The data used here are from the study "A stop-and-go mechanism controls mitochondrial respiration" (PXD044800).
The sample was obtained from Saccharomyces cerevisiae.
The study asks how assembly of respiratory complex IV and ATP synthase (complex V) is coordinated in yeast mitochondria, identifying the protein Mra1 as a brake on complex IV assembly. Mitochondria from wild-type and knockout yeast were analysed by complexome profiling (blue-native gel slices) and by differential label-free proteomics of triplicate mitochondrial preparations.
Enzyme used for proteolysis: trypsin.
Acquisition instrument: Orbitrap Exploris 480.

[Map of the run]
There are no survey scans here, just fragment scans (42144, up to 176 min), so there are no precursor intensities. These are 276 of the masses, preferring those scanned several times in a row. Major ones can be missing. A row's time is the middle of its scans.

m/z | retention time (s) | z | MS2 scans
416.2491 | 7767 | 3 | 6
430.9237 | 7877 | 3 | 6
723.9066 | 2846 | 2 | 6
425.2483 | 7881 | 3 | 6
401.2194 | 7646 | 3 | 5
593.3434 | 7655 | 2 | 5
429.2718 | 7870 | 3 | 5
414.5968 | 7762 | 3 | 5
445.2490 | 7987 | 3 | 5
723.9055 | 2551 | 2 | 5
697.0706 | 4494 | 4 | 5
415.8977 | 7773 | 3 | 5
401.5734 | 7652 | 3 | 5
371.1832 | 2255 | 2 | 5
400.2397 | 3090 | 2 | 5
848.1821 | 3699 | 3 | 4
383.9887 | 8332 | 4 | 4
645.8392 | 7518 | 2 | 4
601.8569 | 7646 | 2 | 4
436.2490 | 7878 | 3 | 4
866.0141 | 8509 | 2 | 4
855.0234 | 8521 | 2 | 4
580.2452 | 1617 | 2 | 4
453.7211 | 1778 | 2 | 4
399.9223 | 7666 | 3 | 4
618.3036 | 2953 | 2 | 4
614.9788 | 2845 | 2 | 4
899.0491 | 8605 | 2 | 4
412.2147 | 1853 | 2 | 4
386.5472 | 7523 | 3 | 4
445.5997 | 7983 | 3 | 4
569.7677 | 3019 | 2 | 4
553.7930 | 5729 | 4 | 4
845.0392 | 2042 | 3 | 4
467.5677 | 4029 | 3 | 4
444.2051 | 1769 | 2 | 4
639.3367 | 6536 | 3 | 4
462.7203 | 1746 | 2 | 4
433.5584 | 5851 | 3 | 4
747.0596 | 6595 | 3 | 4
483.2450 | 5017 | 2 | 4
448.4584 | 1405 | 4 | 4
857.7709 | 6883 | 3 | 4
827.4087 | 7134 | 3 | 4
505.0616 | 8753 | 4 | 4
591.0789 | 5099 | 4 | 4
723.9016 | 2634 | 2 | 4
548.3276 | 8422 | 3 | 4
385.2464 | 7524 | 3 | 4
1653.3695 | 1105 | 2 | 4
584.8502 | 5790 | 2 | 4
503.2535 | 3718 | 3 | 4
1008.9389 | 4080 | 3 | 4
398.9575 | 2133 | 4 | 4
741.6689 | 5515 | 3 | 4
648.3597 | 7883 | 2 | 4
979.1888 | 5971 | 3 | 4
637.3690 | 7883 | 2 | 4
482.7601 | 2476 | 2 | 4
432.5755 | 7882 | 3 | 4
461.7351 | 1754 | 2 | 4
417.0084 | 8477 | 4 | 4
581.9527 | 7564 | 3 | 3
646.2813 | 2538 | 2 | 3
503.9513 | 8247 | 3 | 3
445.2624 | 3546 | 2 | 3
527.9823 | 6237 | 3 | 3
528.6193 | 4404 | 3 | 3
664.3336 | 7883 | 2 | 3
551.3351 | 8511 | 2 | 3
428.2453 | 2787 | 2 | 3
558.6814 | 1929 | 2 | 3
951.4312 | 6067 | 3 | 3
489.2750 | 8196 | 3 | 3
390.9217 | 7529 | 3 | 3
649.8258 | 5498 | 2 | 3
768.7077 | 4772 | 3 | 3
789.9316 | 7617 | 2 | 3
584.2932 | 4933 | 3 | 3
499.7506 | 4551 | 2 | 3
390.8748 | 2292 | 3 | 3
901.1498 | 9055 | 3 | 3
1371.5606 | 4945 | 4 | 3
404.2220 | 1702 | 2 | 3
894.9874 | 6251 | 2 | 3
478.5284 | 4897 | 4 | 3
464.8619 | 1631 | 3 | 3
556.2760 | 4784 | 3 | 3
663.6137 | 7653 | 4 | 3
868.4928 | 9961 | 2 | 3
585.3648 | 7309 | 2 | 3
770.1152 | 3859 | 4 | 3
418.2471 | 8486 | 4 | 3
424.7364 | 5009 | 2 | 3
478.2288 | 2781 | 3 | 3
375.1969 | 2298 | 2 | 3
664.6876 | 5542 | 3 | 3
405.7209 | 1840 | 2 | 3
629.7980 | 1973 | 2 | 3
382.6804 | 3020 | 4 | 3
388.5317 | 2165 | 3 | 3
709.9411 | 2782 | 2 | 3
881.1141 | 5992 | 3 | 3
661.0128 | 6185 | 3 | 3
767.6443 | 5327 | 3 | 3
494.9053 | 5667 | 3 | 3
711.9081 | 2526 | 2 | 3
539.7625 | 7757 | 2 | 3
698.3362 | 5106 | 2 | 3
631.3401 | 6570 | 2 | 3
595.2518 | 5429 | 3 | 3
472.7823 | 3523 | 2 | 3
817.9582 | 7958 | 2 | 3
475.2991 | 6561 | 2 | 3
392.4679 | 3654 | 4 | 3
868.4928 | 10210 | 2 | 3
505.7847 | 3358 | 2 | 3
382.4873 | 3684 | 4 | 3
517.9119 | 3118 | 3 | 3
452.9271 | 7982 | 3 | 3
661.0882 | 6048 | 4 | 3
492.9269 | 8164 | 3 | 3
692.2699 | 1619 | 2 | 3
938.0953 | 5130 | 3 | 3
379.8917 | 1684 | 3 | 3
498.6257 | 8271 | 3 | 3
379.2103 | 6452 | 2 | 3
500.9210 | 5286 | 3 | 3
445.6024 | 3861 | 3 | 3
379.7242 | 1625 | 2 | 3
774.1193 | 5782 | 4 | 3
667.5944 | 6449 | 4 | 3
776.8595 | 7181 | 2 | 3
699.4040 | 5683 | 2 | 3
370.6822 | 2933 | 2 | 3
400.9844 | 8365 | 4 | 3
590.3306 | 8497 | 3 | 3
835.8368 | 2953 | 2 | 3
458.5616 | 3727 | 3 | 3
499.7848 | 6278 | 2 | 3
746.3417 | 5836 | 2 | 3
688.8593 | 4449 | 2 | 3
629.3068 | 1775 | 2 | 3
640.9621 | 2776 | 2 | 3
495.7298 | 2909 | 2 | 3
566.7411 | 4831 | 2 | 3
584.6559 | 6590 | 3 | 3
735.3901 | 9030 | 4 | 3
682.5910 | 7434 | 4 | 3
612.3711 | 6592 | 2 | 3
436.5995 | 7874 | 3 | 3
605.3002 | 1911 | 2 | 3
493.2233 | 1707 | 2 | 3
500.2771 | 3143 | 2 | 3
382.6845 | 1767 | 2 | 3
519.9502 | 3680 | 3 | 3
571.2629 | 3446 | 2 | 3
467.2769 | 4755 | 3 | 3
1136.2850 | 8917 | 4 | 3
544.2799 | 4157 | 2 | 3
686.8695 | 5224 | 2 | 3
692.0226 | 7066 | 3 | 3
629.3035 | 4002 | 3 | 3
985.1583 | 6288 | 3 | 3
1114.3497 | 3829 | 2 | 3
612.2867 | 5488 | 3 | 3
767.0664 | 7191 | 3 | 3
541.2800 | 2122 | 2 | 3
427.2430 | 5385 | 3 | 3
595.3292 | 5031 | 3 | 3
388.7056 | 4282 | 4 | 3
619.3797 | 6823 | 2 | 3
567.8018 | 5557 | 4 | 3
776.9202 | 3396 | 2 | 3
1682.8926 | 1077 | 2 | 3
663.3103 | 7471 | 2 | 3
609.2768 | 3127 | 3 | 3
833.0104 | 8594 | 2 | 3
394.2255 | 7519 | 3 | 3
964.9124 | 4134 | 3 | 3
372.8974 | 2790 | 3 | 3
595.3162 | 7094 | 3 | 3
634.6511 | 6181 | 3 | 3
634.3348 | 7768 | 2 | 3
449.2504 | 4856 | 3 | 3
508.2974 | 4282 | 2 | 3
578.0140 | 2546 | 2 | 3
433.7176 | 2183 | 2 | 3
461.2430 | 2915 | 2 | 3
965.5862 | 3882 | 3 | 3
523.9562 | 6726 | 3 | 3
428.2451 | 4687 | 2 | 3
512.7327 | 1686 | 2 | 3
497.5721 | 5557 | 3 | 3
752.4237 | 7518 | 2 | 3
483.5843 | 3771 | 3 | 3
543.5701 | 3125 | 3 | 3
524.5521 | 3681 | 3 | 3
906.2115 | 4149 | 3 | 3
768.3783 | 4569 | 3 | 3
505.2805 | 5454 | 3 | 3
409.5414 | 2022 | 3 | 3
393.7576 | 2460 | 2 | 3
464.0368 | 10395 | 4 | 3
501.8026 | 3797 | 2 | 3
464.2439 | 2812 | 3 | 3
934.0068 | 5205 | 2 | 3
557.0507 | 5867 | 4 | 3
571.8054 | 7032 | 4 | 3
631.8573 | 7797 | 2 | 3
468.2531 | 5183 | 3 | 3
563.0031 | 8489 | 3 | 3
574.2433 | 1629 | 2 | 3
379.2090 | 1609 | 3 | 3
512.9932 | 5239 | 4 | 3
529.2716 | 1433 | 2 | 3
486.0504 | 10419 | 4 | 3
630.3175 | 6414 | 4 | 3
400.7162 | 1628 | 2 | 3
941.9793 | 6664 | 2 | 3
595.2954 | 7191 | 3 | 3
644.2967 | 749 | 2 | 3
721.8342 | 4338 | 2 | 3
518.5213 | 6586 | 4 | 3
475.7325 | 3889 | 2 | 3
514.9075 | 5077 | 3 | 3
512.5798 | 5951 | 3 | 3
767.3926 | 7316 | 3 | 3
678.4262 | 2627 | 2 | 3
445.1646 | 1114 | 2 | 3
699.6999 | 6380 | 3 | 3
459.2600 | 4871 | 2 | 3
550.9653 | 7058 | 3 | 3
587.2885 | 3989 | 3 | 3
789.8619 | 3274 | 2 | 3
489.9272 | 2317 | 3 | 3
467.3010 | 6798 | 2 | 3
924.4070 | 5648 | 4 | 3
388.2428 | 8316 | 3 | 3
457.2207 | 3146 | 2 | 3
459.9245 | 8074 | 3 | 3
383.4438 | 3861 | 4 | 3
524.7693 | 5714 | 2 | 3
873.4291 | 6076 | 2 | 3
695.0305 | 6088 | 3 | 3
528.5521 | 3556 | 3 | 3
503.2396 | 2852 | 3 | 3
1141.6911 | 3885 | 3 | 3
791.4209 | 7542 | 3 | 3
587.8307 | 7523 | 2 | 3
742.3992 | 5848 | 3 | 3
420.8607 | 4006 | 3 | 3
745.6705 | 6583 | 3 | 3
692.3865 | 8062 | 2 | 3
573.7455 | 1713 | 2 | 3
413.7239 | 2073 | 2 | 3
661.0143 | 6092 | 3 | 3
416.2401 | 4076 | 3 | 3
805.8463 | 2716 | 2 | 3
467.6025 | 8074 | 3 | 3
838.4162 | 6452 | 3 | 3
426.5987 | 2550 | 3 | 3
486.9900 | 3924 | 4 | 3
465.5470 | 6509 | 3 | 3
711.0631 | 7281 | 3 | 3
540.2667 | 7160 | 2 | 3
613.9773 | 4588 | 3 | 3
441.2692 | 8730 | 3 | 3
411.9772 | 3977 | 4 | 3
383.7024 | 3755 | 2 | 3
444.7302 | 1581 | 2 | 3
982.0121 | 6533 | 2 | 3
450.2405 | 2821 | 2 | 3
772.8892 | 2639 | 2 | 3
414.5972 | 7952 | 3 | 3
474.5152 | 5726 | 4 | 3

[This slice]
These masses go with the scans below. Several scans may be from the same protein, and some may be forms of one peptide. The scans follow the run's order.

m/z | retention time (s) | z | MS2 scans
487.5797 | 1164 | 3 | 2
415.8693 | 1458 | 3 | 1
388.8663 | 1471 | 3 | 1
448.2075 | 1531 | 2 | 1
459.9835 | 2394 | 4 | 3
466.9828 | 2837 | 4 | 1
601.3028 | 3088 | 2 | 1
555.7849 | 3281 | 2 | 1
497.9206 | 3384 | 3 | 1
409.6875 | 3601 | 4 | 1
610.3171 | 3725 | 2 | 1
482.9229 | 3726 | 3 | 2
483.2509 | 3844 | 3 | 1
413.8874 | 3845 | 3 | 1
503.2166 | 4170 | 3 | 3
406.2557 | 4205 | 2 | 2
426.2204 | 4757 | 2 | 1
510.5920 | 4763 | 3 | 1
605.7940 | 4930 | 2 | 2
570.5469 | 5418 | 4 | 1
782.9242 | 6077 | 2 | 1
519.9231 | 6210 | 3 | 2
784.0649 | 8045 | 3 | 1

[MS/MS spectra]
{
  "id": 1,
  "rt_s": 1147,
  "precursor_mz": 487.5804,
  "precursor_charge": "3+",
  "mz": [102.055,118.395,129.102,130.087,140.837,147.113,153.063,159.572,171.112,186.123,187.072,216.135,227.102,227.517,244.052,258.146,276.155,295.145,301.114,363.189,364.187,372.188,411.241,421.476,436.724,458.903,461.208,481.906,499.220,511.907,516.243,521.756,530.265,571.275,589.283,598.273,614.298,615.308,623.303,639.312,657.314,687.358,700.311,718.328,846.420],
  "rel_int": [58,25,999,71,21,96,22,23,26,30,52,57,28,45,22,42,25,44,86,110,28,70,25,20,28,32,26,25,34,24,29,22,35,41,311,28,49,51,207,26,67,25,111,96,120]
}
Possible identities:
1. SKGENVKEPESEK [99%]
From: Mitochondrial escape protein 2 (YME2, P32843)
Matched peaks:
Imm-E: 102.055
y(1)-H2O: 129.102
y(1)-NH3: 130.087
y(1): 147.113
int(KG): 186.123
int(GE): 187.072
b(2): 216.135
int(EP): 227.102
y(2)-H2O: 258.146
y(2): 276.155
y(5)^2: 295.145
int(GEN): 301.114
y(3): 363.189
b(8)^2: 436.724
prec-NH3^3: 481.906
b(5)-NH3: 499.220
b(5): 516.243
y(9)-NH3^2: 521.756
y(9)^2: 530.265
y(5)-H2O: 571.275
y(5): 589.283
b(6)-NH3: 598.273
y(11)-H2O^2: 614.298
b(6): 615.308
y(11)^2: 623.303
y(12)^2: 687.358
y(6)-H2O: 700.311
y(6): 718.328
y(7): 846.420

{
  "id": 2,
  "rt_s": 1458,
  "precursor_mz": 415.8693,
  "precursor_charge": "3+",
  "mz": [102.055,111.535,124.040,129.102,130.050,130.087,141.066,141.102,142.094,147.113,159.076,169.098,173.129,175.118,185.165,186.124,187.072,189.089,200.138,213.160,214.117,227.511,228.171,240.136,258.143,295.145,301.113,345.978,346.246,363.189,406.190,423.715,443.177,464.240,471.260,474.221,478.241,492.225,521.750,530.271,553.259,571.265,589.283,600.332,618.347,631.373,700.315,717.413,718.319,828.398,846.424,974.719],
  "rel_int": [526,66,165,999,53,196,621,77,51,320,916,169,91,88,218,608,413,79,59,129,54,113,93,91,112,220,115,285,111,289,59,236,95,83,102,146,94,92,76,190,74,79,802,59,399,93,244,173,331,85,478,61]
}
Relative to scan 1, this peptide measures about 215.13 Da lighter. Shared peaks include scan 1's y(1), y(3), y(5), y(5)^2, y(6), y(7) and y(9)^2. Shifted by that mass: that scan's b(5) to 301.113 (b(3) here).
Possible identities:
1. GENVKEPESEK [99%]
From: Mitochondrial escape protein 2 (YME2, P32843)
Matched peaks:
Imm-E: 102.055
y(1)-H2O: 129.102
y(1)-NH3: 130.087
y(1): 147.113
a(2): 159.076
b(2): 187.072
int(VK): 228.171
y(2)-H2O: 258.143
y(5)^2: 295.145
b(3): 301.113
y(3): 363.189
y(7)^2: 423.715
int(EPES): 443.177
y(8)-H2O^2: 464.240
int(ENVK): 471.260
y(4)-H2O: 474.221
y(4): 492.225
y(9)-NH3^2: 521.750
y(9)^2: 530.271
y(5)-H2O: 571.265
y(5): 589.283
y(6)-H2O: 700.315
y(6): 718.319
y(7): 846.424

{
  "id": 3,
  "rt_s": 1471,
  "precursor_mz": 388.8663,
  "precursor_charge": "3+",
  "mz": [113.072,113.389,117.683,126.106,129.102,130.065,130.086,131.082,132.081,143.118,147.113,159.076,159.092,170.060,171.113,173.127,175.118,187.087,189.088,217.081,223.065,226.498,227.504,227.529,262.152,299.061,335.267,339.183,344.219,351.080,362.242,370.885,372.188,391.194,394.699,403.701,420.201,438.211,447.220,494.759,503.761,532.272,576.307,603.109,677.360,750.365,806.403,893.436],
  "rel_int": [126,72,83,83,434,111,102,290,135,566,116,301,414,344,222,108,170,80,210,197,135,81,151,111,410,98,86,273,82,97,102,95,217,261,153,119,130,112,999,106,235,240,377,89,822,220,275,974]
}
Possible identities:
1. TGLSETK(+57.02)ESR [90%]
From: Mitochondrial escape protein 2 (YME2, P32843)
Matched peaks:
a(2): 131.082
int(GL-CO): 143.118
b(2): 159.076
int(GL): 171.113
y(1): 175.118
int(SE-CO): 189.088
int(SE): 217.081
y(2): 262.152
y(5)^2: 339.183
y(3): 391.194
y(6)-H2O^2: 394.699
y(6)^2: 403.701
y(7)-H2O^2: 438.211
y(7)^2: 447.220
y(8)-H2O^2: 494.759
y(8)^2: 503.761
y(9)^2: 532.272
y(4): 576.307
y(5): 677.360
y(6): 806.403
y(7): 893.436

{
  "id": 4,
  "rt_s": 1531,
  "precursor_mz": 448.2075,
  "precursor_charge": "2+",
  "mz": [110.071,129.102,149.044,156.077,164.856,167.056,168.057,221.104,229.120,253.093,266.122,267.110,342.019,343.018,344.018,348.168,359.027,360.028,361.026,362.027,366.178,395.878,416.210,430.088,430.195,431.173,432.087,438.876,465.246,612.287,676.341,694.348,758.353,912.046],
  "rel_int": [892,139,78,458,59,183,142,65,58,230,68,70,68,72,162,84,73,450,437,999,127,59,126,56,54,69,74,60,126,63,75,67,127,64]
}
Possible identities:
1. HDLVM(+15.99)QH [99%]
From: Mitochondrial escape protein 2 (YME2, P32843)
Matched peaks:
Imm-H: 110.071
y(1): 156.077
b(2): 253.093
y(2)-NH3: 267.110
b(3)-H2O: 348.168
b(3): 366.178
prec-CH4SO^2: 416.210
y(3): 431.173
b(4): 465.246
b(5): 612.287
b(6)-CH4SO: 676.341
y(6): 758.353

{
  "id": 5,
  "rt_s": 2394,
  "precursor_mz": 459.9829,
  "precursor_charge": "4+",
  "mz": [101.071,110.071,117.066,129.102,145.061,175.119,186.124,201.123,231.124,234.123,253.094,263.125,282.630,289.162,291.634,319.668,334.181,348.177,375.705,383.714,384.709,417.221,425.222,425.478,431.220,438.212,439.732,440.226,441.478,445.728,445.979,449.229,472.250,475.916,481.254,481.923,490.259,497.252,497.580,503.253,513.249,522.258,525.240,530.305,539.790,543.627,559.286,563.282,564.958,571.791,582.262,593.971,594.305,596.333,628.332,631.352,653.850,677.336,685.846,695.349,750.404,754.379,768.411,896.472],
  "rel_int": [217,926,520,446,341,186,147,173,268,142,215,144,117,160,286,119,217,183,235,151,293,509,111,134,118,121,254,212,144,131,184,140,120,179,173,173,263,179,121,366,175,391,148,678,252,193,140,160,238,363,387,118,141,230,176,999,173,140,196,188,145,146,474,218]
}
Possible identities:
1. GSGKHDLVM(+15.99)QHTLQNR [99%]
From: Mitochondrial escape protein 2 (YME2, P32843)
Matched peaks:
Imm-Q: 101.071
Imm-H: 110.071
a(2): 117.066
b(2): 145.061
y(1): 175.119
int(GK): 186.124
b(5)^2: 234.123
int(HD): 253.094
b(6)-H2O^2: 282.630
y(2): 289.162
b(6)^2: 291.634
b(7)^2: 348.177
y(6)-H2O^2: 375.705
y(6)^2: 384.709
y(3): 417.221
int(GKHD): 438.212
y(7)-H2O^2: 439.732
y(7)-NH3^2: 440.226
y(15)^4: 445.728
y(15)^4 isotope: 445.979
b(5)-H2O: 449.229
y(8)-CH4SO^2: 490.259
y(12)^3: 503.253
y(8)-H2O^2: 513.249
y(8)^2: 522.258
y(4): 530.305
y(9)-CH4SO^2: 539.790
y(9)-NH3^2: 563.282
y(14)^3: 564.958
y(9)^2: 571.791
b(6): 582.262
y(15)^3: 593.971
y(15)^3 isotope: 594.305
y(10)-CH4SO^2: 596.333
y(10)^2: 628.332
y(5): 631.352
y(11)-CH4SO^2: 653.850
b(7)-H2O: 677.336
y(11)^2: 685.846
b(7): 695.349
y(6)-H2O: 750.404
y(12)^2: 754.379
y(6): 768.411
y(7): 896.472

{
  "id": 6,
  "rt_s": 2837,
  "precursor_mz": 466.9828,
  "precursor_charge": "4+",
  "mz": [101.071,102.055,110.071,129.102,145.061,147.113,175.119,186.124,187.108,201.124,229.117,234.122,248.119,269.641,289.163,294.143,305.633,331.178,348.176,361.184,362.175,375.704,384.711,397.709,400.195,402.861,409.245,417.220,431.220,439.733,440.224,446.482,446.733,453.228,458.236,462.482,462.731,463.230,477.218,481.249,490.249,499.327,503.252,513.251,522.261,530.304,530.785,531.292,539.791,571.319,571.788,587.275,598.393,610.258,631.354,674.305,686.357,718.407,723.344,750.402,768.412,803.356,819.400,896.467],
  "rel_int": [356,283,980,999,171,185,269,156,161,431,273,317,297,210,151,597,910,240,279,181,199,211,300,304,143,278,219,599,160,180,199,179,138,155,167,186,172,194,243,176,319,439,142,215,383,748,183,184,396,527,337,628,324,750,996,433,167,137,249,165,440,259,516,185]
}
Against scan 5, the neutral mass is about 28.00 Da heavier. Shared peaks include scan 5's y(4), y(5), y(6), y(6)^2, y(7), y(8)^2, y(9)^2 and y(12)^3. Moved by the same mass, divided by the ion's charge: scan 5's b(5)^2 to 248.119, b(6) to 610.258, b(6)^2 to 305.633, b(7) to 723.344, b(7)^2 to 362.175.
Possible identities:
1. (+27.99)-GSGKHDLVM(+15.99)QHTLQNR [50%]
2. GSGK(+27.99)HDLVM(+15.99)QHTLQNR [15%]
From: Mitochondrial escape protein 2 (YME2, P32843), if the peptide is right
Matched peaks (best match):
Imm-Q: 101.071
Imm-H: 110.071
a(2): 145.061
y(1): 175.119
int(GK): 186.124
int(DL-CO): 201.124
int(DL): 229.117
b(5)^2: 248.119
y(2): 289.163
b(6)^2: 305.633
b(7)^2: 362.175
y(6)-H2O^2: 375.704
y(6)^2: 384.711
y(3)-NH3: 400.195
y(3): 417.220
y(7)-H2O^2: 439.733
y(7)-NH3^2: 440.224
prec-H2O^4: 462.482
prec-NH3^4: 462.731
b(5)-H2O: 477.218
y(12)^3: 503.252
y(8)-H2O^2: 513.251
y(8)^2: 522.261
y(4): 530.304
y(9)-CH4SO^2: 539.791
y(9)^2: 571.788
b(6): 610.258
y(5): 631.354
b(7): 723.344
y(6)-H2O: 750.402
y(6): 768.412
y(7): 896.467

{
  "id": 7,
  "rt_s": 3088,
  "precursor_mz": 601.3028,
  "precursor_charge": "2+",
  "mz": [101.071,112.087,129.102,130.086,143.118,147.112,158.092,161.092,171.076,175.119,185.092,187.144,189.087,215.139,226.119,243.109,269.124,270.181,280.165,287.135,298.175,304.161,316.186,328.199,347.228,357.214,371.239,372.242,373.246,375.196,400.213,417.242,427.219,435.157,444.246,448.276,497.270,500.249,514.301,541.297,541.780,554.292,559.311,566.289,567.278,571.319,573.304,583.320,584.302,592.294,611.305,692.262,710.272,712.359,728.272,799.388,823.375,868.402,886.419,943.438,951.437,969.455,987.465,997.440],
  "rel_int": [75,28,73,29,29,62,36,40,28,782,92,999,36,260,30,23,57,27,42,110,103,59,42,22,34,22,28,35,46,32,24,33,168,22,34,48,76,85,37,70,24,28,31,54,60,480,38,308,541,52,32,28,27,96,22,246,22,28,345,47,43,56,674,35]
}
Possible identities:
1. TLTSSTM(+31.99)TSIK [90%]
From: Mitochondrial escape protein 2 (YME2, P32843)
Matched peaks:
y(1)-H2O: 129.102
y(1)-NH3: 130.086
y(1): 147.112
int(TS-CO): 161.092
int(TS-H2O): 171.076
a(2): 187.144
int(TS): 189.087
b(2): 215.139
b(3)-H2O: 298.175
b(3): 316.186
y(3): 347.228
y(4): 448.276
y(10)-H2O^2: 541.780
prec-H2O^2: 592.294
y(5): 611.305
y(6): 712.359
y(7): 799.388
y(8)-H2O: 868.402
y(8): 886.419
y(9)-H2O: 969.455
y(9): 987.465

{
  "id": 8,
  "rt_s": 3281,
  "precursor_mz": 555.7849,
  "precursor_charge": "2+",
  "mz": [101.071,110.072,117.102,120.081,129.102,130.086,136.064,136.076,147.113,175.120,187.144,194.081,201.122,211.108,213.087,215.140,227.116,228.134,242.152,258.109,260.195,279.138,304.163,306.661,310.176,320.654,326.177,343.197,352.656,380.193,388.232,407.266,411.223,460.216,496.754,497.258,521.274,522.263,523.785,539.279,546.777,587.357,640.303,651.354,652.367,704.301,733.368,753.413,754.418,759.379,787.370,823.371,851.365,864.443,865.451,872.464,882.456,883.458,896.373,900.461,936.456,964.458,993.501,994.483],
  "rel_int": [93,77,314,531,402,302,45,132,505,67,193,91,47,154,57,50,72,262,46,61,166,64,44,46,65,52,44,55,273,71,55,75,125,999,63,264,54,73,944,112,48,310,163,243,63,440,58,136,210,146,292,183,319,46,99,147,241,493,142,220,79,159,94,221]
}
Possible identities:
1. SRTDPM(+15.99)FLK [98%]
From: Mitochondrial escape protein 2 (YME2, P32843)
Matched peaks:
Imm-F: 120.081
y(1)-H2O: 129.102
y(1)-NH3: 130.086
y(1): 147.113
b(2)-NH3: 227.116
y(2): 260.195
b(5)^2: 279.138
y(5)^2: 326.177
b(6)^2: 352.656
y(3): 407.266
b(4): 460.216
prec-CH4SO^2: 523.785
prec-H2O^2: 546.777
y(5)-CH4SO: 587.357
b(6)-CH4SO: 640.303
y(5): 651.354
b(6): 704.301
b(7)-CH4SO: 787.370
a(7): 823.371
b(7): 851.365
b(8)-CH4SO: 900.461
a(8): 936.456
b(8): 964.458

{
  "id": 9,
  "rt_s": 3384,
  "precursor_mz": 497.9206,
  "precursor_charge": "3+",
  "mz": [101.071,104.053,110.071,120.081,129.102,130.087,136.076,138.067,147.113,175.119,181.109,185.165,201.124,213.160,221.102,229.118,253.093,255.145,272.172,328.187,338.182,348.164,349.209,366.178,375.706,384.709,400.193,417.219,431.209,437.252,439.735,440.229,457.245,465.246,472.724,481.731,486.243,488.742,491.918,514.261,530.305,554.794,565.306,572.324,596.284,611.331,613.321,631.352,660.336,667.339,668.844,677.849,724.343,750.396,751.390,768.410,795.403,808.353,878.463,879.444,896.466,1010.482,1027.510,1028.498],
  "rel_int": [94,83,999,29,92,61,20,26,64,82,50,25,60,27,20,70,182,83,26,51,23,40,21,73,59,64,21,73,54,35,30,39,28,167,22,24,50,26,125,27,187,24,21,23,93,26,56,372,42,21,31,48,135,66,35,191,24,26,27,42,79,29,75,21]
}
Compared with scan 5, this peptide measures about 345.16 Da lighter. Recurring here: scan 5's y(1), y(3), y(4), y(5), y(6), y(6)^2 and y(7).
Possible identities:
1. HDLVMQHTLQNR [99%]
From: Mitochondrial escape protein 2 (YME2, P32843)
Matched peaks:
Imm-Q: 101.071
Imm-M: 104.053
Imm-H: 110.071
y(1): 175.119
int(LV-CO): 185.165
int(DL-CO): 201.124
int(LV): 213.160
int(DL): 229.118
b(2): 253.093
int(DLV): 328.187
a(3): 338.182
b(3)-H2O: 348.164
b(3): 366.178
y(6)-H2O^2: 375.706
y(6)^2: 384.709
y(3)-NH3: 400.193
y(3): 417.219
b(7)^2: 431.209
a(4): 437.252
y(7)-H2O^2: 439.735
y(7)-NH3^2: 440.229
b(4): 465.246
b(8)-H2O^2: 472.724
b(8)^2: 481.731
prec-H2O^3: 491.918
y(8)^2: 514.261
y(4): 530.305
b(5): 596.284
y(10)-H2O^2: 611.331
y(5): 631.352
y(11)-H2O^2: 668.844
y(11)^2: 677.849
b(6): 724.343
y(6)-H2O: 750.396
y(6)-NH3: 751.390
y(6): 768.410
y(7)-H2O: 878.463
y(7)-NH3: 879.444
y(7): 896.466
y(8)-NH3: 1010.482
y(8): 1027.510

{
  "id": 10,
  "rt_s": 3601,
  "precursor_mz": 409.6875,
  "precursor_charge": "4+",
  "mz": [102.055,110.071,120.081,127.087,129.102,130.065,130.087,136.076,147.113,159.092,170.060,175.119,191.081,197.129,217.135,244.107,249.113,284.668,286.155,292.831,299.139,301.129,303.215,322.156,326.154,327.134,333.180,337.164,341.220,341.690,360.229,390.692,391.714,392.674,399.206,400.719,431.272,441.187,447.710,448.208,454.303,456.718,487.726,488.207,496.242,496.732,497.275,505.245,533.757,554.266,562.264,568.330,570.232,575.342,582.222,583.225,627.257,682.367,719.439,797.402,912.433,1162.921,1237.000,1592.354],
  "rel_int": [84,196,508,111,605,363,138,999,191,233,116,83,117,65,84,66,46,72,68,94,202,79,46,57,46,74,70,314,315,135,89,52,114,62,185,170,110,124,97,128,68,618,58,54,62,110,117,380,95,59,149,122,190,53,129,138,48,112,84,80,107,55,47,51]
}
Possible identities:
1. YYWGGPDDNHQRK [99%]
From: Mitochondrial escape protein 2 (YME2, P32843)
Matched peaks:
Imm-H: 110.071
y(1)-H2O: 129.102
y(1)-NH3: 130.087
Imm-Y: 136.076
y(1): 147.113
Imm-W: 159.092
int(WG): 244.107
y(4)^2: 284.668
a(2): 299.139
int(WGG): 301.129
y(2): 303.215
b(2): 327.134
y(5)-NH3^2: 333.180
y(8)^3: 337.164
y(5)^2: 341.690
y(6)-NH3^2: 390.692
y(6)^2: 399.206
y(3): 431.272
y(7)-H2O^2: 447.710
y(7)-NH3^2: 448.208
y(7)^2: 456.718
y(8)-H2O^2: 496.242
y(8)-NH3^2: 496.732
y(8)^2: 505.245
y(9)^2: 533.757
y(10)^2: 562.264
y(4): 568.330
b(4): 570.232
b(5): 627.257
y(5): 682.367
y(6): 797.402
y(7): 912.433

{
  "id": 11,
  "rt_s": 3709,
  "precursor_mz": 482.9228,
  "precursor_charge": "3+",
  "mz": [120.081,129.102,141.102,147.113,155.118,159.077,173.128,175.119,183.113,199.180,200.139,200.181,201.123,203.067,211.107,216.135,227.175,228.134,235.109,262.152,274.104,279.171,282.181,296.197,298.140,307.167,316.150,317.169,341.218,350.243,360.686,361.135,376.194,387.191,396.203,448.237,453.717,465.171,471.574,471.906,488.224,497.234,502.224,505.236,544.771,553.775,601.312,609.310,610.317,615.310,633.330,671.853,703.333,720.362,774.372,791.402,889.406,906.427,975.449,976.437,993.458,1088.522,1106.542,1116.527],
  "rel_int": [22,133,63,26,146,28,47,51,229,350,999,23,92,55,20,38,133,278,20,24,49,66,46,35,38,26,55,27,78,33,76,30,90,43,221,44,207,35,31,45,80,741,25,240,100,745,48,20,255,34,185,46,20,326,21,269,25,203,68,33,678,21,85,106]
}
Possible identities:
1. NLILSDASKENSR [99%]
From: Mitochondrial escape protein 2 (YME2, P32843)
Matched peaks:
int(AS): 159.077
int(LS-CO): 173.128
y(1): 175.119
int(LS-H2O): 183.113
int(LI-CO): 199.180
a(2): 200.139
int(LS): 201.123
int(SD): 203.067
b(2)-NH3: 211.107
int(SK): 216.135
int(LI): 227.175
b(2): 228.134
y(2): 262.152
int(SDA): 274.104
int(LSD-H2O): 298.140
int(LSD): 316.150
y(5)^2: 317.169
b(3): 341.218
y(6)^2: 360.686
int(SDAS): 361.135
y(3): 376.194
y(7)^2: 396.203
y(8)^2: 453.717
y(9)-H2O^2: 488.224
y(9)^2: 497.234
y(4): 505.236
y(10)-H2O^2: 544.771
y(10)^2: 553.775
y(11)-H2O^2: 601.312
y(11)^2: 610.317
y(5): 633.330
y(6)-NH3: 703.333
y(6): 720.362
y(7)-NH3: 774.372
y(7): 791.402
y(8)-NH3: 889.406
y(8): 906.427
y(9)-H2O: 975.449
y(9)-NH3: 976.437
y(9): 993.458
y(10): 1106.542

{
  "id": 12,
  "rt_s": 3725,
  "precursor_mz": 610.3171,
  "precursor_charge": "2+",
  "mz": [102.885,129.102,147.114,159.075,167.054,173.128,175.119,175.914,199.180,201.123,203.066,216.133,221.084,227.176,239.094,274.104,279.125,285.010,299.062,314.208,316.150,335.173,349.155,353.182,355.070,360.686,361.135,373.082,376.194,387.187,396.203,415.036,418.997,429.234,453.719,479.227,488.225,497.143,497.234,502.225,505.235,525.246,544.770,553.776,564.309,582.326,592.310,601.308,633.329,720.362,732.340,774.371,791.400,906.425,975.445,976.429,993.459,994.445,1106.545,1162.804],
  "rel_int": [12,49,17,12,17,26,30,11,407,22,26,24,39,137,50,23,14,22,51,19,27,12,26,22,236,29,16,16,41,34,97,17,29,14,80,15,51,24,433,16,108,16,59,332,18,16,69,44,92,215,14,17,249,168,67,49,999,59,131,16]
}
Compared with scan 11, this peptide measures about 227.13 Da lighter. Shared peaks include that scan's y(7), y(7)^2, y(8), y(8)^2, y(9), y(9)^2, y(10) and y(10)^2.
Possible identities:
1. ILSDASKENSR [99%]
From: Mitochondrial escape protein 2 (YME2, P32843)
Matched peaks:
int(AS): 159.075
int(LS-CO): 173.128
y(1): 175.119
a(2): 199.180
int(LS): 201.123
int(SD): 203.066
int(SK): 216.133
b(2): 227.176
int(SDA): 274.104
b(3): 314.208
int(LSD): 316.150
y(6)^2: 360.686
int(SDAS): 361.135
y(3): 376.194
int(LSDA): 387.187
y(7)^2: 396.203
b(4): 429.234
y(8)^2: 453.719
y(9)-H2O^2: 488.225
y(9)^2: 497.234
y(4): 505.235
y(10)-H2O^2: 544.770
y(10)^2: 553.776
prec-H2O^2: 601.308
y(5): 633.329
y(6): 720.362
y(7)-NH3: 774.371
y(7): 791.400
y(8): 906.425
y(9)-H2O: 975.445
y(9)-NH3: 976.429
y(9): 993.459
y(10): 1106.545

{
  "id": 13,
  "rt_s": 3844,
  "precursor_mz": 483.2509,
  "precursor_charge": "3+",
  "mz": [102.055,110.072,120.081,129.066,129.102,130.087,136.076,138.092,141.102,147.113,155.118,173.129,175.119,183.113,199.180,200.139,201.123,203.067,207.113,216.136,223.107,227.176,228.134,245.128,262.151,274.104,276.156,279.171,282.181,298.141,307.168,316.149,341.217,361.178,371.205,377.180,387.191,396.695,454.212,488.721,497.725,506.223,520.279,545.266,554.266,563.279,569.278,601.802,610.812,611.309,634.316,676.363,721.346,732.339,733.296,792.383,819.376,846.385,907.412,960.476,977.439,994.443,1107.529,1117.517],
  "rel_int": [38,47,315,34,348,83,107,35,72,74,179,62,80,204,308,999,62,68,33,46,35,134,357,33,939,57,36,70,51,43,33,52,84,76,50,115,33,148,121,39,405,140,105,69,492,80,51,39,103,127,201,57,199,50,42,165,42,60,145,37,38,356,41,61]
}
Relative to scan 11, this peptide measures about 0.98 Da heavier. Shared peaks include that scan's b(2), b(3), y(1) and y(2). Shifted by that mass, divided by the ion's charge: scan 11's y(3) to 377.180, y(4) to 506.223, y(5) to 634.316, y(6) to 721.346, y(6)^2 to 361.178.
Possible identities:
1. NLILSDASKEN(+0.98)SR [99%]
From: Mitochondrial escape protein 2 (YME2, P32843)
Matched peaks:
Imm-E: 102.055
int(LS-CO): 173.129
y(1): 175.119
int(LS-H2O): 183.113
int(LI-CO): 199.180
a(2): 200.139
int(LS): 201.123
int(SD): 203.067
int(SK): 216.136
int(LI): 227.176
b(2): 228.134
y(2)-NH3: 245.128
y(2): 262.151
int(SDA): 274.104
int(LSD-H2O): 298.141
int(LSD): 316.149
b(3): 341.217
y(6)^2: 361.178
y(3): 377.180
int(LSDA): 387.191
y(7)^2: 396.695
y(8)^2: 454.212
y(9)-H2O^2: 488.721
y(9)^2: 497.725
y(4): 506.223
y(10)-H2O^2: 545.266
y(10)^2: 554.266
y(11)-H2O^2: 601.802
y(11)^2: 610.812
y(11)^2 isotope: 611.309
y(5): 634.316
y(6): 721.346
y(7): 792.383
y(8): 907.412
y(9): 994.443
y(10): 1107.529

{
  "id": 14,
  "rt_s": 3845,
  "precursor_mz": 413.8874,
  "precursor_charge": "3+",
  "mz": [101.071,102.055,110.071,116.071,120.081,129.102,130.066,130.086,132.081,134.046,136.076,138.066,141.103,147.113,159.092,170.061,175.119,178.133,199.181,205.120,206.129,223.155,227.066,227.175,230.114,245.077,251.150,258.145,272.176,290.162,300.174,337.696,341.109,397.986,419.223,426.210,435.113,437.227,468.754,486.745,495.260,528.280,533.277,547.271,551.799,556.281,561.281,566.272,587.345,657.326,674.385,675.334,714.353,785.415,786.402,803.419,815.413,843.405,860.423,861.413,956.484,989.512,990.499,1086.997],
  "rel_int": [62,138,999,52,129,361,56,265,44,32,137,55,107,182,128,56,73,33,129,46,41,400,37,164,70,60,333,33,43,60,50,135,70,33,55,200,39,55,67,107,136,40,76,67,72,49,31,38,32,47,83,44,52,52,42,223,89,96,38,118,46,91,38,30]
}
Possible identities:
1. HLWEERIEK [99%]
From: Mitochondrial escape protein 2 (YME2, P32843)
Matched peaks:
Imm-E: 102.055
Imm-H: 110.071
y(1)-H2O: 129.102
y(2)-NH3^2: 130.066
y(1)-NH3: 130.086
y(1): 147.113
Imm-W: 159.092
a(2): 223.155
b(2): 251.150
y(2)-H2O: 258.145
y(5)^2: 337.696
b(3)-H2O: 419.223
b(6)^2: 426.210
b(3): 437.227
y(7)-NH3^2: 486.745
y(7)^2: 495.260
int(EERI): 528.280
b(8)^2: 547.271
y(8)^2: 551.799
b(4): 566.272
y(5): 674.385
y(6)-H2O: 785.415
y(6)-NH3: 786.402
y(6): 803.419
y(7): 989.512

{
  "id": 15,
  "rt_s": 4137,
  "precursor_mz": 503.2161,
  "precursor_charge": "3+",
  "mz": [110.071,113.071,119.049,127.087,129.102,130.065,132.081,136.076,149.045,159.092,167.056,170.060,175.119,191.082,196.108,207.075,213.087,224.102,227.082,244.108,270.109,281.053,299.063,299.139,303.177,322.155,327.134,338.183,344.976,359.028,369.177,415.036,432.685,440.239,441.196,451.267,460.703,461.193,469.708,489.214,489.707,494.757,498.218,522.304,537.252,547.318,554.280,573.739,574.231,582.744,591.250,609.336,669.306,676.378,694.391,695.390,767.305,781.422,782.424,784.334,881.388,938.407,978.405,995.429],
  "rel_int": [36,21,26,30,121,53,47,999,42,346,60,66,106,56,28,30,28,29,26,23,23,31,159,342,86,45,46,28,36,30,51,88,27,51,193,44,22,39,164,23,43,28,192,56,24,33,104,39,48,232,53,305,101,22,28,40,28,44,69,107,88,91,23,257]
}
Compared with scan 10, the neutral mass is about 128.09 Da lighter. The peaks in common include that scan's b(2). Shifted by that mass: scan 10's y(2) to 175.119 (y(1) here), y(3) to 303.177 (y(2) here), y(4) to 440.239 (y(3) here), y(5) to 554.280 (y(4) here), y(6) to 669.306 (y(5) here).
Possible identities:
1. YYWGGPDDNHQR [99%]
From: Mitochondrial escape protein 2 (YME2, P32843)
Matched peaks:
Imm-H: 110.071
Imm-Y: 136.076
Imm-W: 159.092
y(1): 175.119
int(PD): 213.087
int(WG): 244.108
int(GPD): 270.109
a(2): 299.139
y(2): 303.177
b(2): 327.134
y(7)-NH3^2: 432.685
y(3): 440.239
y(7)^2: 441.196
y(8)-H2O^2: 460.703
y(8)-NH3^2: 461.193
y(8)^2: 469.708
y(9)-H2O^2: 489.214
y(9)-NH3^2: 489.707
y(9)^2: 498.218
y(4)-NH3: 537.252
y(4): 554.280
y(10)-NH3^2: 582.744
y(5): 669.306
y(6)-NH3: 767.305
y(6): 784.334
y(7): 881.388
y(8): 938.407
y(9)-NH3: 978.405
y(9): 995.429

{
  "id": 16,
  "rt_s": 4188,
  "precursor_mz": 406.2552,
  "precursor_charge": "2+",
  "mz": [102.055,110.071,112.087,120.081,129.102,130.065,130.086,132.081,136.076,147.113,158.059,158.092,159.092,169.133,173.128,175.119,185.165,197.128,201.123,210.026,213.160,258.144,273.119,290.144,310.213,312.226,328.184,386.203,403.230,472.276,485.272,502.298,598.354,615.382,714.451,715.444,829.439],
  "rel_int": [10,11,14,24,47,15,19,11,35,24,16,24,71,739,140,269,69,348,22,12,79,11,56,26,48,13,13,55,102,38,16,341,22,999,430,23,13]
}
Possible identities:
1. PVIVIDR [99%]
From: Mitochondrial escape protein 2 (YME2, P32843)
Matched peaks:
Imm-R-NH3: 112.087
y(1)-NH3: 158.092
a(2): 169.133
y(1): 175.119
int(VI-CO): 185.165
b(2): 197.128
int(VI): 213.160
y(2)-NH3: 273.119
y(2): 290.144
b(3): 310.213
int(VIV): 312.226
y(3)-NH3: 386.203
y(3): 403.230
y(4)-NH3: 485.272
y(4): 502.298
y(5)-NH3: 598.354
y(5): 615.382
y(6): 714.451

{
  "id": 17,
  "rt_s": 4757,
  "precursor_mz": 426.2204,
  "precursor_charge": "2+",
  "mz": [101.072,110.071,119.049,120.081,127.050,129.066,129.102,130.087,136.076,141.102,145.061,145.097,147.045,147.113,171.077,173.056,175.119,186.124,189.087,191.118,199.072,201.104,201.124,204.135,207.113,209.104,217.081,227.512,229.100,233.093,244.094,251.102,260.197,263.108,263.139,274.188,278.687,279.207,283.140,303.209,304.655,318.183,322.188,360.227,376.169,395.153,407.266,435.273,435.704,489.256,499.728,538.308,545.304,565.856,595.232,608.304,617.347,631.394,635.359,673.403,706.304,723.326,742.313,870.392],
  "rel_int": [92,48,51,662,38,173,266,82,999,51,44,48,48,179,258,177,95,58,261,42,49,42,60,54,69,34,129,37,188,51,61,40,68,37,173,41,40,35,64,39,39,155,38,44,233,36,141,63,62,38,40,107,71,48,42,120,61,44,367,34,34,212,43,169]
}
Against scan 8, the neutral mass is about 259.13 Da lighter. Recurring here: scan 8's y(1), y(2) and y(3).
Possible identities:
1. TDPMFLK [98%]
From: Mitochondrial escape protein 2 (YME2, P32843)
Matched peaks:
Imm-F: 120.081
y(1)-H2O: 129.102
y(1)-NH3: 130.087
y(1): 147.113
a(2): 189.087
b(2)-H2O: 199.072
b(2): 217.081
y(2): 260.197
y(5)^2: 318.183
int(PMF): 376.169
y(3): 407.266
int(PMFL): 489.256
y(4): 538.308
y(5): 635.359

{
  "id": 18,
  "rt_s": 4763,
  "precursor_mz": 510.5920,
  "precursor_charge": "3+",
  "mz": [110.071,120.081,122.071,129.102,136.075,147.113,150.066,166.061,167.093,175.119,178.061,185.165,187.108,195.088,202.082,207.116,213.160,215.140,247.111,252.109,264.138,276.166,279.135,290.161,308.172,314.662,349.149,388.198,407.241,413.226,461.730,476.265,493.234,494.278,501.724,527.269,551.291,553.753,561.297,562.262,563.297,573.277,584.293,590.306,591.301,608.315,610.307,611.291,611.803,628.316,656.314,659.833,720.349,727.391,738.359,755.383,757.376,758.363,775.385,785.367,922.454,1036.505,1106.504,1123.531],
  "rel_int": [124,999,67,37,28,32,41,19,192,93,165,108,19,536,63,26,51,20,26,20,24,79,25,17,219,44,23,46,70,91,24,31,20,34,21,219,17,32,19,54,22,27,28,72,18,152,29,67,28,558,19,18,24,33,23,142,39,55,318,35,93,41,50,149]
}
Possible identities:
1. GHLVSNFFTNHTR [99%]
From: Mitochondrial escape protein 2 (YME2, P32843)
Matched peaks:
Imm-H: 110.071
Imm-F: 120.081
a(2): 167.093
y(1): 175.119
int(LV-CO): 185.165
int(VS): 187.108
b(2): 195.088
int(SN): 202.082
y(3)^2: 207.116
int(LV): 213.160
int(NH): 252.109
y(4)^2: 264.138
y(2): 276.166
b(3)-H2O: 290.161
b(3): 308.172
y(5)^2: 314.662
int(SNF): 349.149
y(6)^2: 388.198
b(4): 407.241
y(3): 413.226
y(7)^2: 461.730
b(5)-H2O: 476.265
y(4): 527.269
y(9)-NH3^2: 553.753
y(9)^2: 562.262
b(6)-H2O: 590.306
b(6): 608.315
y(5)-H2O: 610.307
y(5)-NH3: 611.291
y(10)^2: 611.803
y(5): 628.316
y(11)-NH3^2: 659.833
a(7): 727.391
b(7)-NH3: 738.359
b(7): 755.383
y(6)-H2O: 757.376
y(6)-NH3: 758.363
y(6): 775.385
y(7): 922.454
y(8): 1036.505
y(9)-NH3: 1106.504
y(9): 1123.531

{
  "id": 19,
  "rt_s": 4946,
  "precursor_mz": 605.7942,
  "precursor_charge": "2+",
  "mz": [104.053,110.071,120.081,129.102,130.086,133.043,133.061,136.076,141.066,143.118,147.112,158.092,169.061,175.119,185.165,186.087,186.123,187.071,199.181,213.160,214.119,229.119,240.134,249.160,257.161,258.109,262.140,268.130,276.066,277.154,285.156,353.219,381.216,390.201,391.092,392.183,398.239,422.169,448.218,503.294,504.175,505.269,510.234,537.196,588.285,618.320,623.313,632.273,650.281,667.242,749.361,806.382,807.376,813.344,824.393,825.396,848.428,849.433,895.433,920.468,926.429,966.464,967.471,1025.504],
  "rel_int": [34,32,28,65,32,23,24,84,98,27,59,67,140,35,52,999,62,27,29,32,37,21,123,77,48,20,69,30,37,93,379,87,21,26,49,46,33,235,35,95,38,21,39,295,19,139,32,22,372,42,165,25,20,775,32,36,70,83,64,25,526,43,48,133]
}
Possible identities:
1. ANVLYLDC(+57.02)DK [99%]
From: Mitochondrial escape protein 2 (YME2, P32843)
Matched peaks:
y(1)-H2O: 129.102
y(1)-NH3: 130.086
Imm-C(cam): 133.043
Imm-Y: 136.076
y(1): 147.112
a(2): 158.092
b(2)-NH3: 169.061
int(VL-CO): 185.165
b(2): 186.087
int(NV-CO): 186.123
int(VL): 213.160
int(NV): 214.119
int(LD): 229.119
int(LY-CO): 249.160
a(3): 257.161
y(2): 262.140
b(3)-NH3: 268.130
int(DC(+57.02)): 276.066
int(LY): 277.154
b(3): 285.156
b(4)-NH3: 381.216
int(DC(+57.02)D): 391.092
int(YLD): 392.183
b(4): 398.239
y(3): 422.169
int(LDC(+57.02)D): 504.175
int(LYLD): 505.269
y(4): 537.196
y(5)-H2O: 632.273
y(5): 650.281
y(6): 813.344
y(7): 926.429
y(8): 1025.504

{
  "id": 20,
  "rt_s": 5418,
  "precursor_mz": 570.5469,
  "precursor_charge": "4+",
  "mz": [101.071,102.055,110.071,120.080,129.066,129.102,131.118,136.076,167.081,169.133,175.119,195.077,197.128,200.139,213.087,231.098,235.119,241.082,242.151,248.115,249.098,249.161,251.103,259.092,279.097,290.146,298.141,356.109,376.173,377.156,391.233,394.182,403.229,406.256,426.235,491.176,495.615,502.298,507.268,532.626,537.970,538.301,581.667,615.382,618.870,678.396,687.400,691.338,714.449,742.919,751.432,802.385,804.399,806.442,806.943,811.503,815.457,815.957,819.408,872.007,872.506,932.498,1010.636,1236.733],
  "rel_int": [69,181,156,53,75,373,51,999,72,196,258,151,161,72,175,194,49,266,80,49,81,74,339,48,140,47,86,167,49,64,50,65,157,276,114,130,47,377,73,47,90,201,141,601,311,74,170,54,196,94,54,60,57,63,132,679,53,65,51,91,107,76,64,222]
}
Against scan 16, this peptide measures about 1467.66 Da heavier. Shared peaks include that scan's y(1), y(2), y(3), y(4), y(5) and y(6).
Possible identities:
1. EEDYLQQHPEAKPVIVIDR [99%]
From: Mitochondrial escape protein 2 (YME2, P32843)
Matched peaks:
Imm-Q: 101.071
a(1): 102.055
Imm-H: 110.071
Imm-Y: 136.076
int(PV-CO): 169.133
y(1): 175.119
int(PV): 197.128
int(AK): 200.139
a(2): 231.098
int(HP): 235.119
b(2)-H2O: 241.082
int(LQ): 242.151
int(DY-CO): 251.103
b(2): 259.092
int(DY): 279.097
y(2): 290.146
int(PEA): 298.141
b(3)-H2O: 356.109
int(QQH): 394.182
y(3): 403.229
y(7)^2: 406.256
int(PEAK): 426.235
y(4): 502.298
int(LQQH): 507.268
y(15)^3: 581.667
y(5): 615.382
y(11)^2: 618.870
y(12)-H2O^2: 678.396
y(12)^2: 687.400
y(6): 714.449
y(13)-NH3^2: 742.919
y(13)^2: 751.432
y(14)-NH3^2: 806.943
y(7): 811.503
y(14)^2: 815.457
y(14)^2 isotope: 815.957
y(15)^2: 872.007
y(15)^2 isotope: 872.506
y(9): 1010.636
y(11): 1236.733

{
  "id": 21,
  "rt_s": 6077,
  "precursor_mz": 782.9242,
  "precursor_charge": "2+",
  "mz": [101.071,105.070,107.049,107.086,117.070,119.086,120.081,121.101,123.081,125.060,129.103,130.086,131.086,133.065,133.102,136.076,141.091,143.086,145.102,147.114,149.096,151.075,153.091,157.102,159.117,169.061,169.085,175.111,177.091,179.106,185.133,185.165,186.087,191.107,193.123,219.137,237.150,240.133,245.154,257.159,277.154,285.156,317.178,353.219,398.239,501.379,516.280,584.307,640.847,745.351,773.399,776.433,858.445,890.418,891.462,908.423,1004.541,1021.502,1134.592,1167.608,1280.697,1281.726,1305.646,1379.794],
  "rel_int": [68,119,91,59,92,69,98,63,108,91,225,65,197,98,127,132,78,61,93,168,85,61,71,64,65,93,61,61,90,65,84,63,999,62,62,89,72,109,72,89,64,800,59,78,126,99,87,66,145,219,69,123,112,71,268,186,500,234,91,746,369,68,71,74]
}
Against scan 19, the neutral mass is about 354.26 Da heavier. The peaks in common include scan 19's b(2), b(3), b(4) and y(1). Moved by the same mass: that scan's y(3) to 776.433 (y(6) here), y(4) to 891.462 (y(7) here), y(5) to 1004.541 (y(8) here), y(6) to 1167.608 (y(9) here), y(7) to 1280.697 (y(10) here).
Possible identities:
1. ANVLYLDC(+57.02)DKLIK [99%]
From: Mitochondrial escape protein 2 (YME2, P32843)
Matched peaks:
y(1)-H2O: 129.103
y(1)-NH3: 130.086
Imm-Y: 136.076
y(1): 147.114
b(2)-NH3: 169.061
b(2): 186.087
a(3): 257.159
int(LY): 277.154
b(3): 285.156
b(4): 398.239
y(4): 501.379
y(9)^2: 584.307
y(10)^2: 640.847
y(6): 776.433
y(7): 891.462
y(8): 1004.541
y(9): 1167.608
y(10): 1280.697
b(11): 1305.646

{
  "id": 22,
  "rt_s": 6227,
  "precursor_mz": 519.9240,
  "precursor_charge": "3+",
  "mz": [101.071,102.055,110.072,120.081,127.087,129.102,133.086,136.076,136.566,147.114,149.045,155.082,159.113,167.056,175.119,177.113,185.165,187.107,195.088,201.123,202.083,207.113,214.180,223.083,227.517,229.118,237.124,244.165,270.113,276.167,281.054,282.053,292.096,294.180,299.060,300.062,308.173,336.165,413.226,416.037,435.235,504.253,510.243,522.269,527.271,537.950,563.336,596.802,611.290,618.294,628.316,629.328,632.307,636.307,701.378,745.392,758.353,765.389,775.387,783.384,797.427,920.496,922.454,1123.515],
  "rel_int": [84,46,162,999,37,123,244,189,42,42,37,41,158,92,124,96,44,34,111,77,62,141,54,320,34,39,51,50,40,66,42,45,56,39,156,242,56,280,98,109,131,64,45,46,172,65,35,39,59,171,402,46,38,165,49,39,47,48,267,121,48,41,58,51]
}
Relative to scan 18, this peptide measures about 28.00 Da heavier. Recurring here: scan 18's y(2), y(3), y(3)^2, y(4), y(5), y(6), y(7) and y(9). Moved by the same mass: scan 18's b(2) to 223.083, b(3) to 336.165, b(4) to 435.235, b(6) to 636.307, b(7) to 783.384.
Possible identities:
1. (+27.99)-GHLVSNFFTNHTR [90%]
From: Mitochondrial escape protein 2 (YME2, P32843)
Matched peaks:
Imm-H: 110.072
Imm-F: 120.081
int(VS-CO): 159.113
y(1): 175.119
int(VS): 187.107
a(2): 195.088
int(SN): 202.083
y(3)^2: 207.113
b(2): 223.083
y(2): 276.167
a(3): 308.173
b(3): 336.165
y(3): 413.226
b(4): 435.235
b(5)-H2O: 504.253
y(4)-NH3: 510.243
b(5): 522.269
y(4): 527.271
y(5)-NH3: 611.290
b(6)-H2O: 618.294
y(5): 628.316
b(6): 636.307
y(6)-NH3: 758.353
y(6): 775.387
b(7): 783.384
y(7): 922.454
y(9): 1123.515

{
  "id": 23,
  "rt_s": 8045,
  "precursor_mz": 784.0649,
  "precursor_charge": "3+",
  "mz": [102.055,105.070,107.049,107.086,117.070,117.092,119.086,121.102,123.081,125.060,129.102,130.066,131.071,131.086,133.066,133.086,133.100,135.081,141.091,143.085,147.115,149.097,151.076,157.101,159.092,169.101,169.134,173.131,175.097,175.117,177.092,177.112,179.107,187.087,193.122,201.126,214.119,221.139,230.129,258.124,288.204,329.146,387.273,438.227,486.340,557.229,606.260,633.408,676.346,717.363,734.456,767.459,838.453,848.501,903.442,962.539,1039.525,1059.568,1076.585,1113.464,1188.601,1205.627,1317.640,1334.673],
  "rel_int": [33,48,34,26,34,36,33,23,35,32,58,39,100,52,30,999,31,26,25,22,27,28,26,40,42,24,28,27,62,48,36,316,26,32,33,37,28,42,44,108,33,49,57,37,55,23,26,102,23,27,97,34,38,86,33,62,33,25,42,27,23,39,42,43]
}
Possible identities:
1. VNDLKM(+15.99)WLEENNNTFVVIR [99%]
From: Mitochondrial escape protein 2 (YME2, P32843)
Matched peaks:
Imm-E: 102.055
Imm-W: 159.092
y(1): 175.117
b(2): 214.119
y(2): 288.204
b(3): 329.146
y(3): 387.273
y(4): 486.340
y(5): 633.408
b(6): 717.363
y(6): 734.456
y(7): 848.501
b(7): 903.442
y(8): 962.539
y(9)-NH3: 1059.568
y(9): 1076.585
y(10)-NH3: 1188.601
y(10): 1205.627
y(11)-NH3: 1317.640
y(11): 1334.673

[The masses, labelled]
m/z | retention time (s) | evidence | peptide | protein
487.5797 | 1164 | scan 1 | SKGENVKEPESEK | YME2
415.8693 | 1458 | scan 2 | GENVKEPESEK | YME2
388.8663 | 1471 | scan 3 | TGLSETK(+57.02)ESR | YME2
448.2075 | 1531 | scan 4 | HDLVM(+15.99)QH | YME2
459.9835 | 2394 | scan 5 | GSGKHDLVM(+15.99)QHTLQNR | YME2
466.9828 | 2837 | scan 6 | (+27.99)-GSGKHDLVM(+15.99)QHTLQNR (uncertain) | YME2, if the peptide is right
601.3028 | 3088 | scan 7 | TLTSSTM(+31.99)TSIK | YME2
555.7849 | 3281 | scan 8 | SRTDPM(+15.99)FLK | YME2
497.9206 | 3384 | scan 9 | HDLVMQHTLQNR | YME2
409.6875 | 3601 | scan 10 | YYWGGPDDNHQRK | YME2
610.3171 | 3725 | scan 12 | ILSDASKENSR | YME2
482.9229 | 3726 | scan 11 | NLILSDASKENSR | YME2
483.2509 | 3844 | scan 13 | NLILSDASKEN(+0.98)SR | YME2
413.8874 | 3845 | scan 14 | HLWEERIEK | YME2
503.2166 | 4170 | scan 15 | YYWGGPDDNHQR | YME2
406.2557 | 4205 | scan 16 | PVIVIDR | YME2
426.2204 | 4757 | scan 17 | TDPMFLK | YME2
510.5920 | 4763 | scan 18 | GHLVSNFFTNHTR | YME2
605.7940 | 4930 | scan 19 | ANVLYLDC(+57.02)DK | YME2
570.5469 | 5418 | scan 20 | EEDYLQQHPEAKPVIVIDR | YME2
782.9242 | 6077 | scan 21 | ANVLYLDC(+57.02)DKLIK | YME2
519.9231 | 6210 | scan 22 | (+27.99)-GHLVSNFFTNHTR | YME2
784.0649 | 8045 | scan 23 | VNDLKM(+15.99)WLEENNNTFVVIR | YME2

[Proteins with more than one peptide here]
- Scans 1, 2, 3, 4, 5, 7, 8, 9, 10, 11, 12, 13, 14, 15, 16, 17, 18, 19, 20, 21, 22 and 23: 20 peptides of Mitochondrial escape protein 2 (YME2, P32843). These scans cover residues 275-287, 335-386, 390-427, 461-470, 505-523, 577-589 and 606-618 of its 850 residues. Scan 6 may belong here too.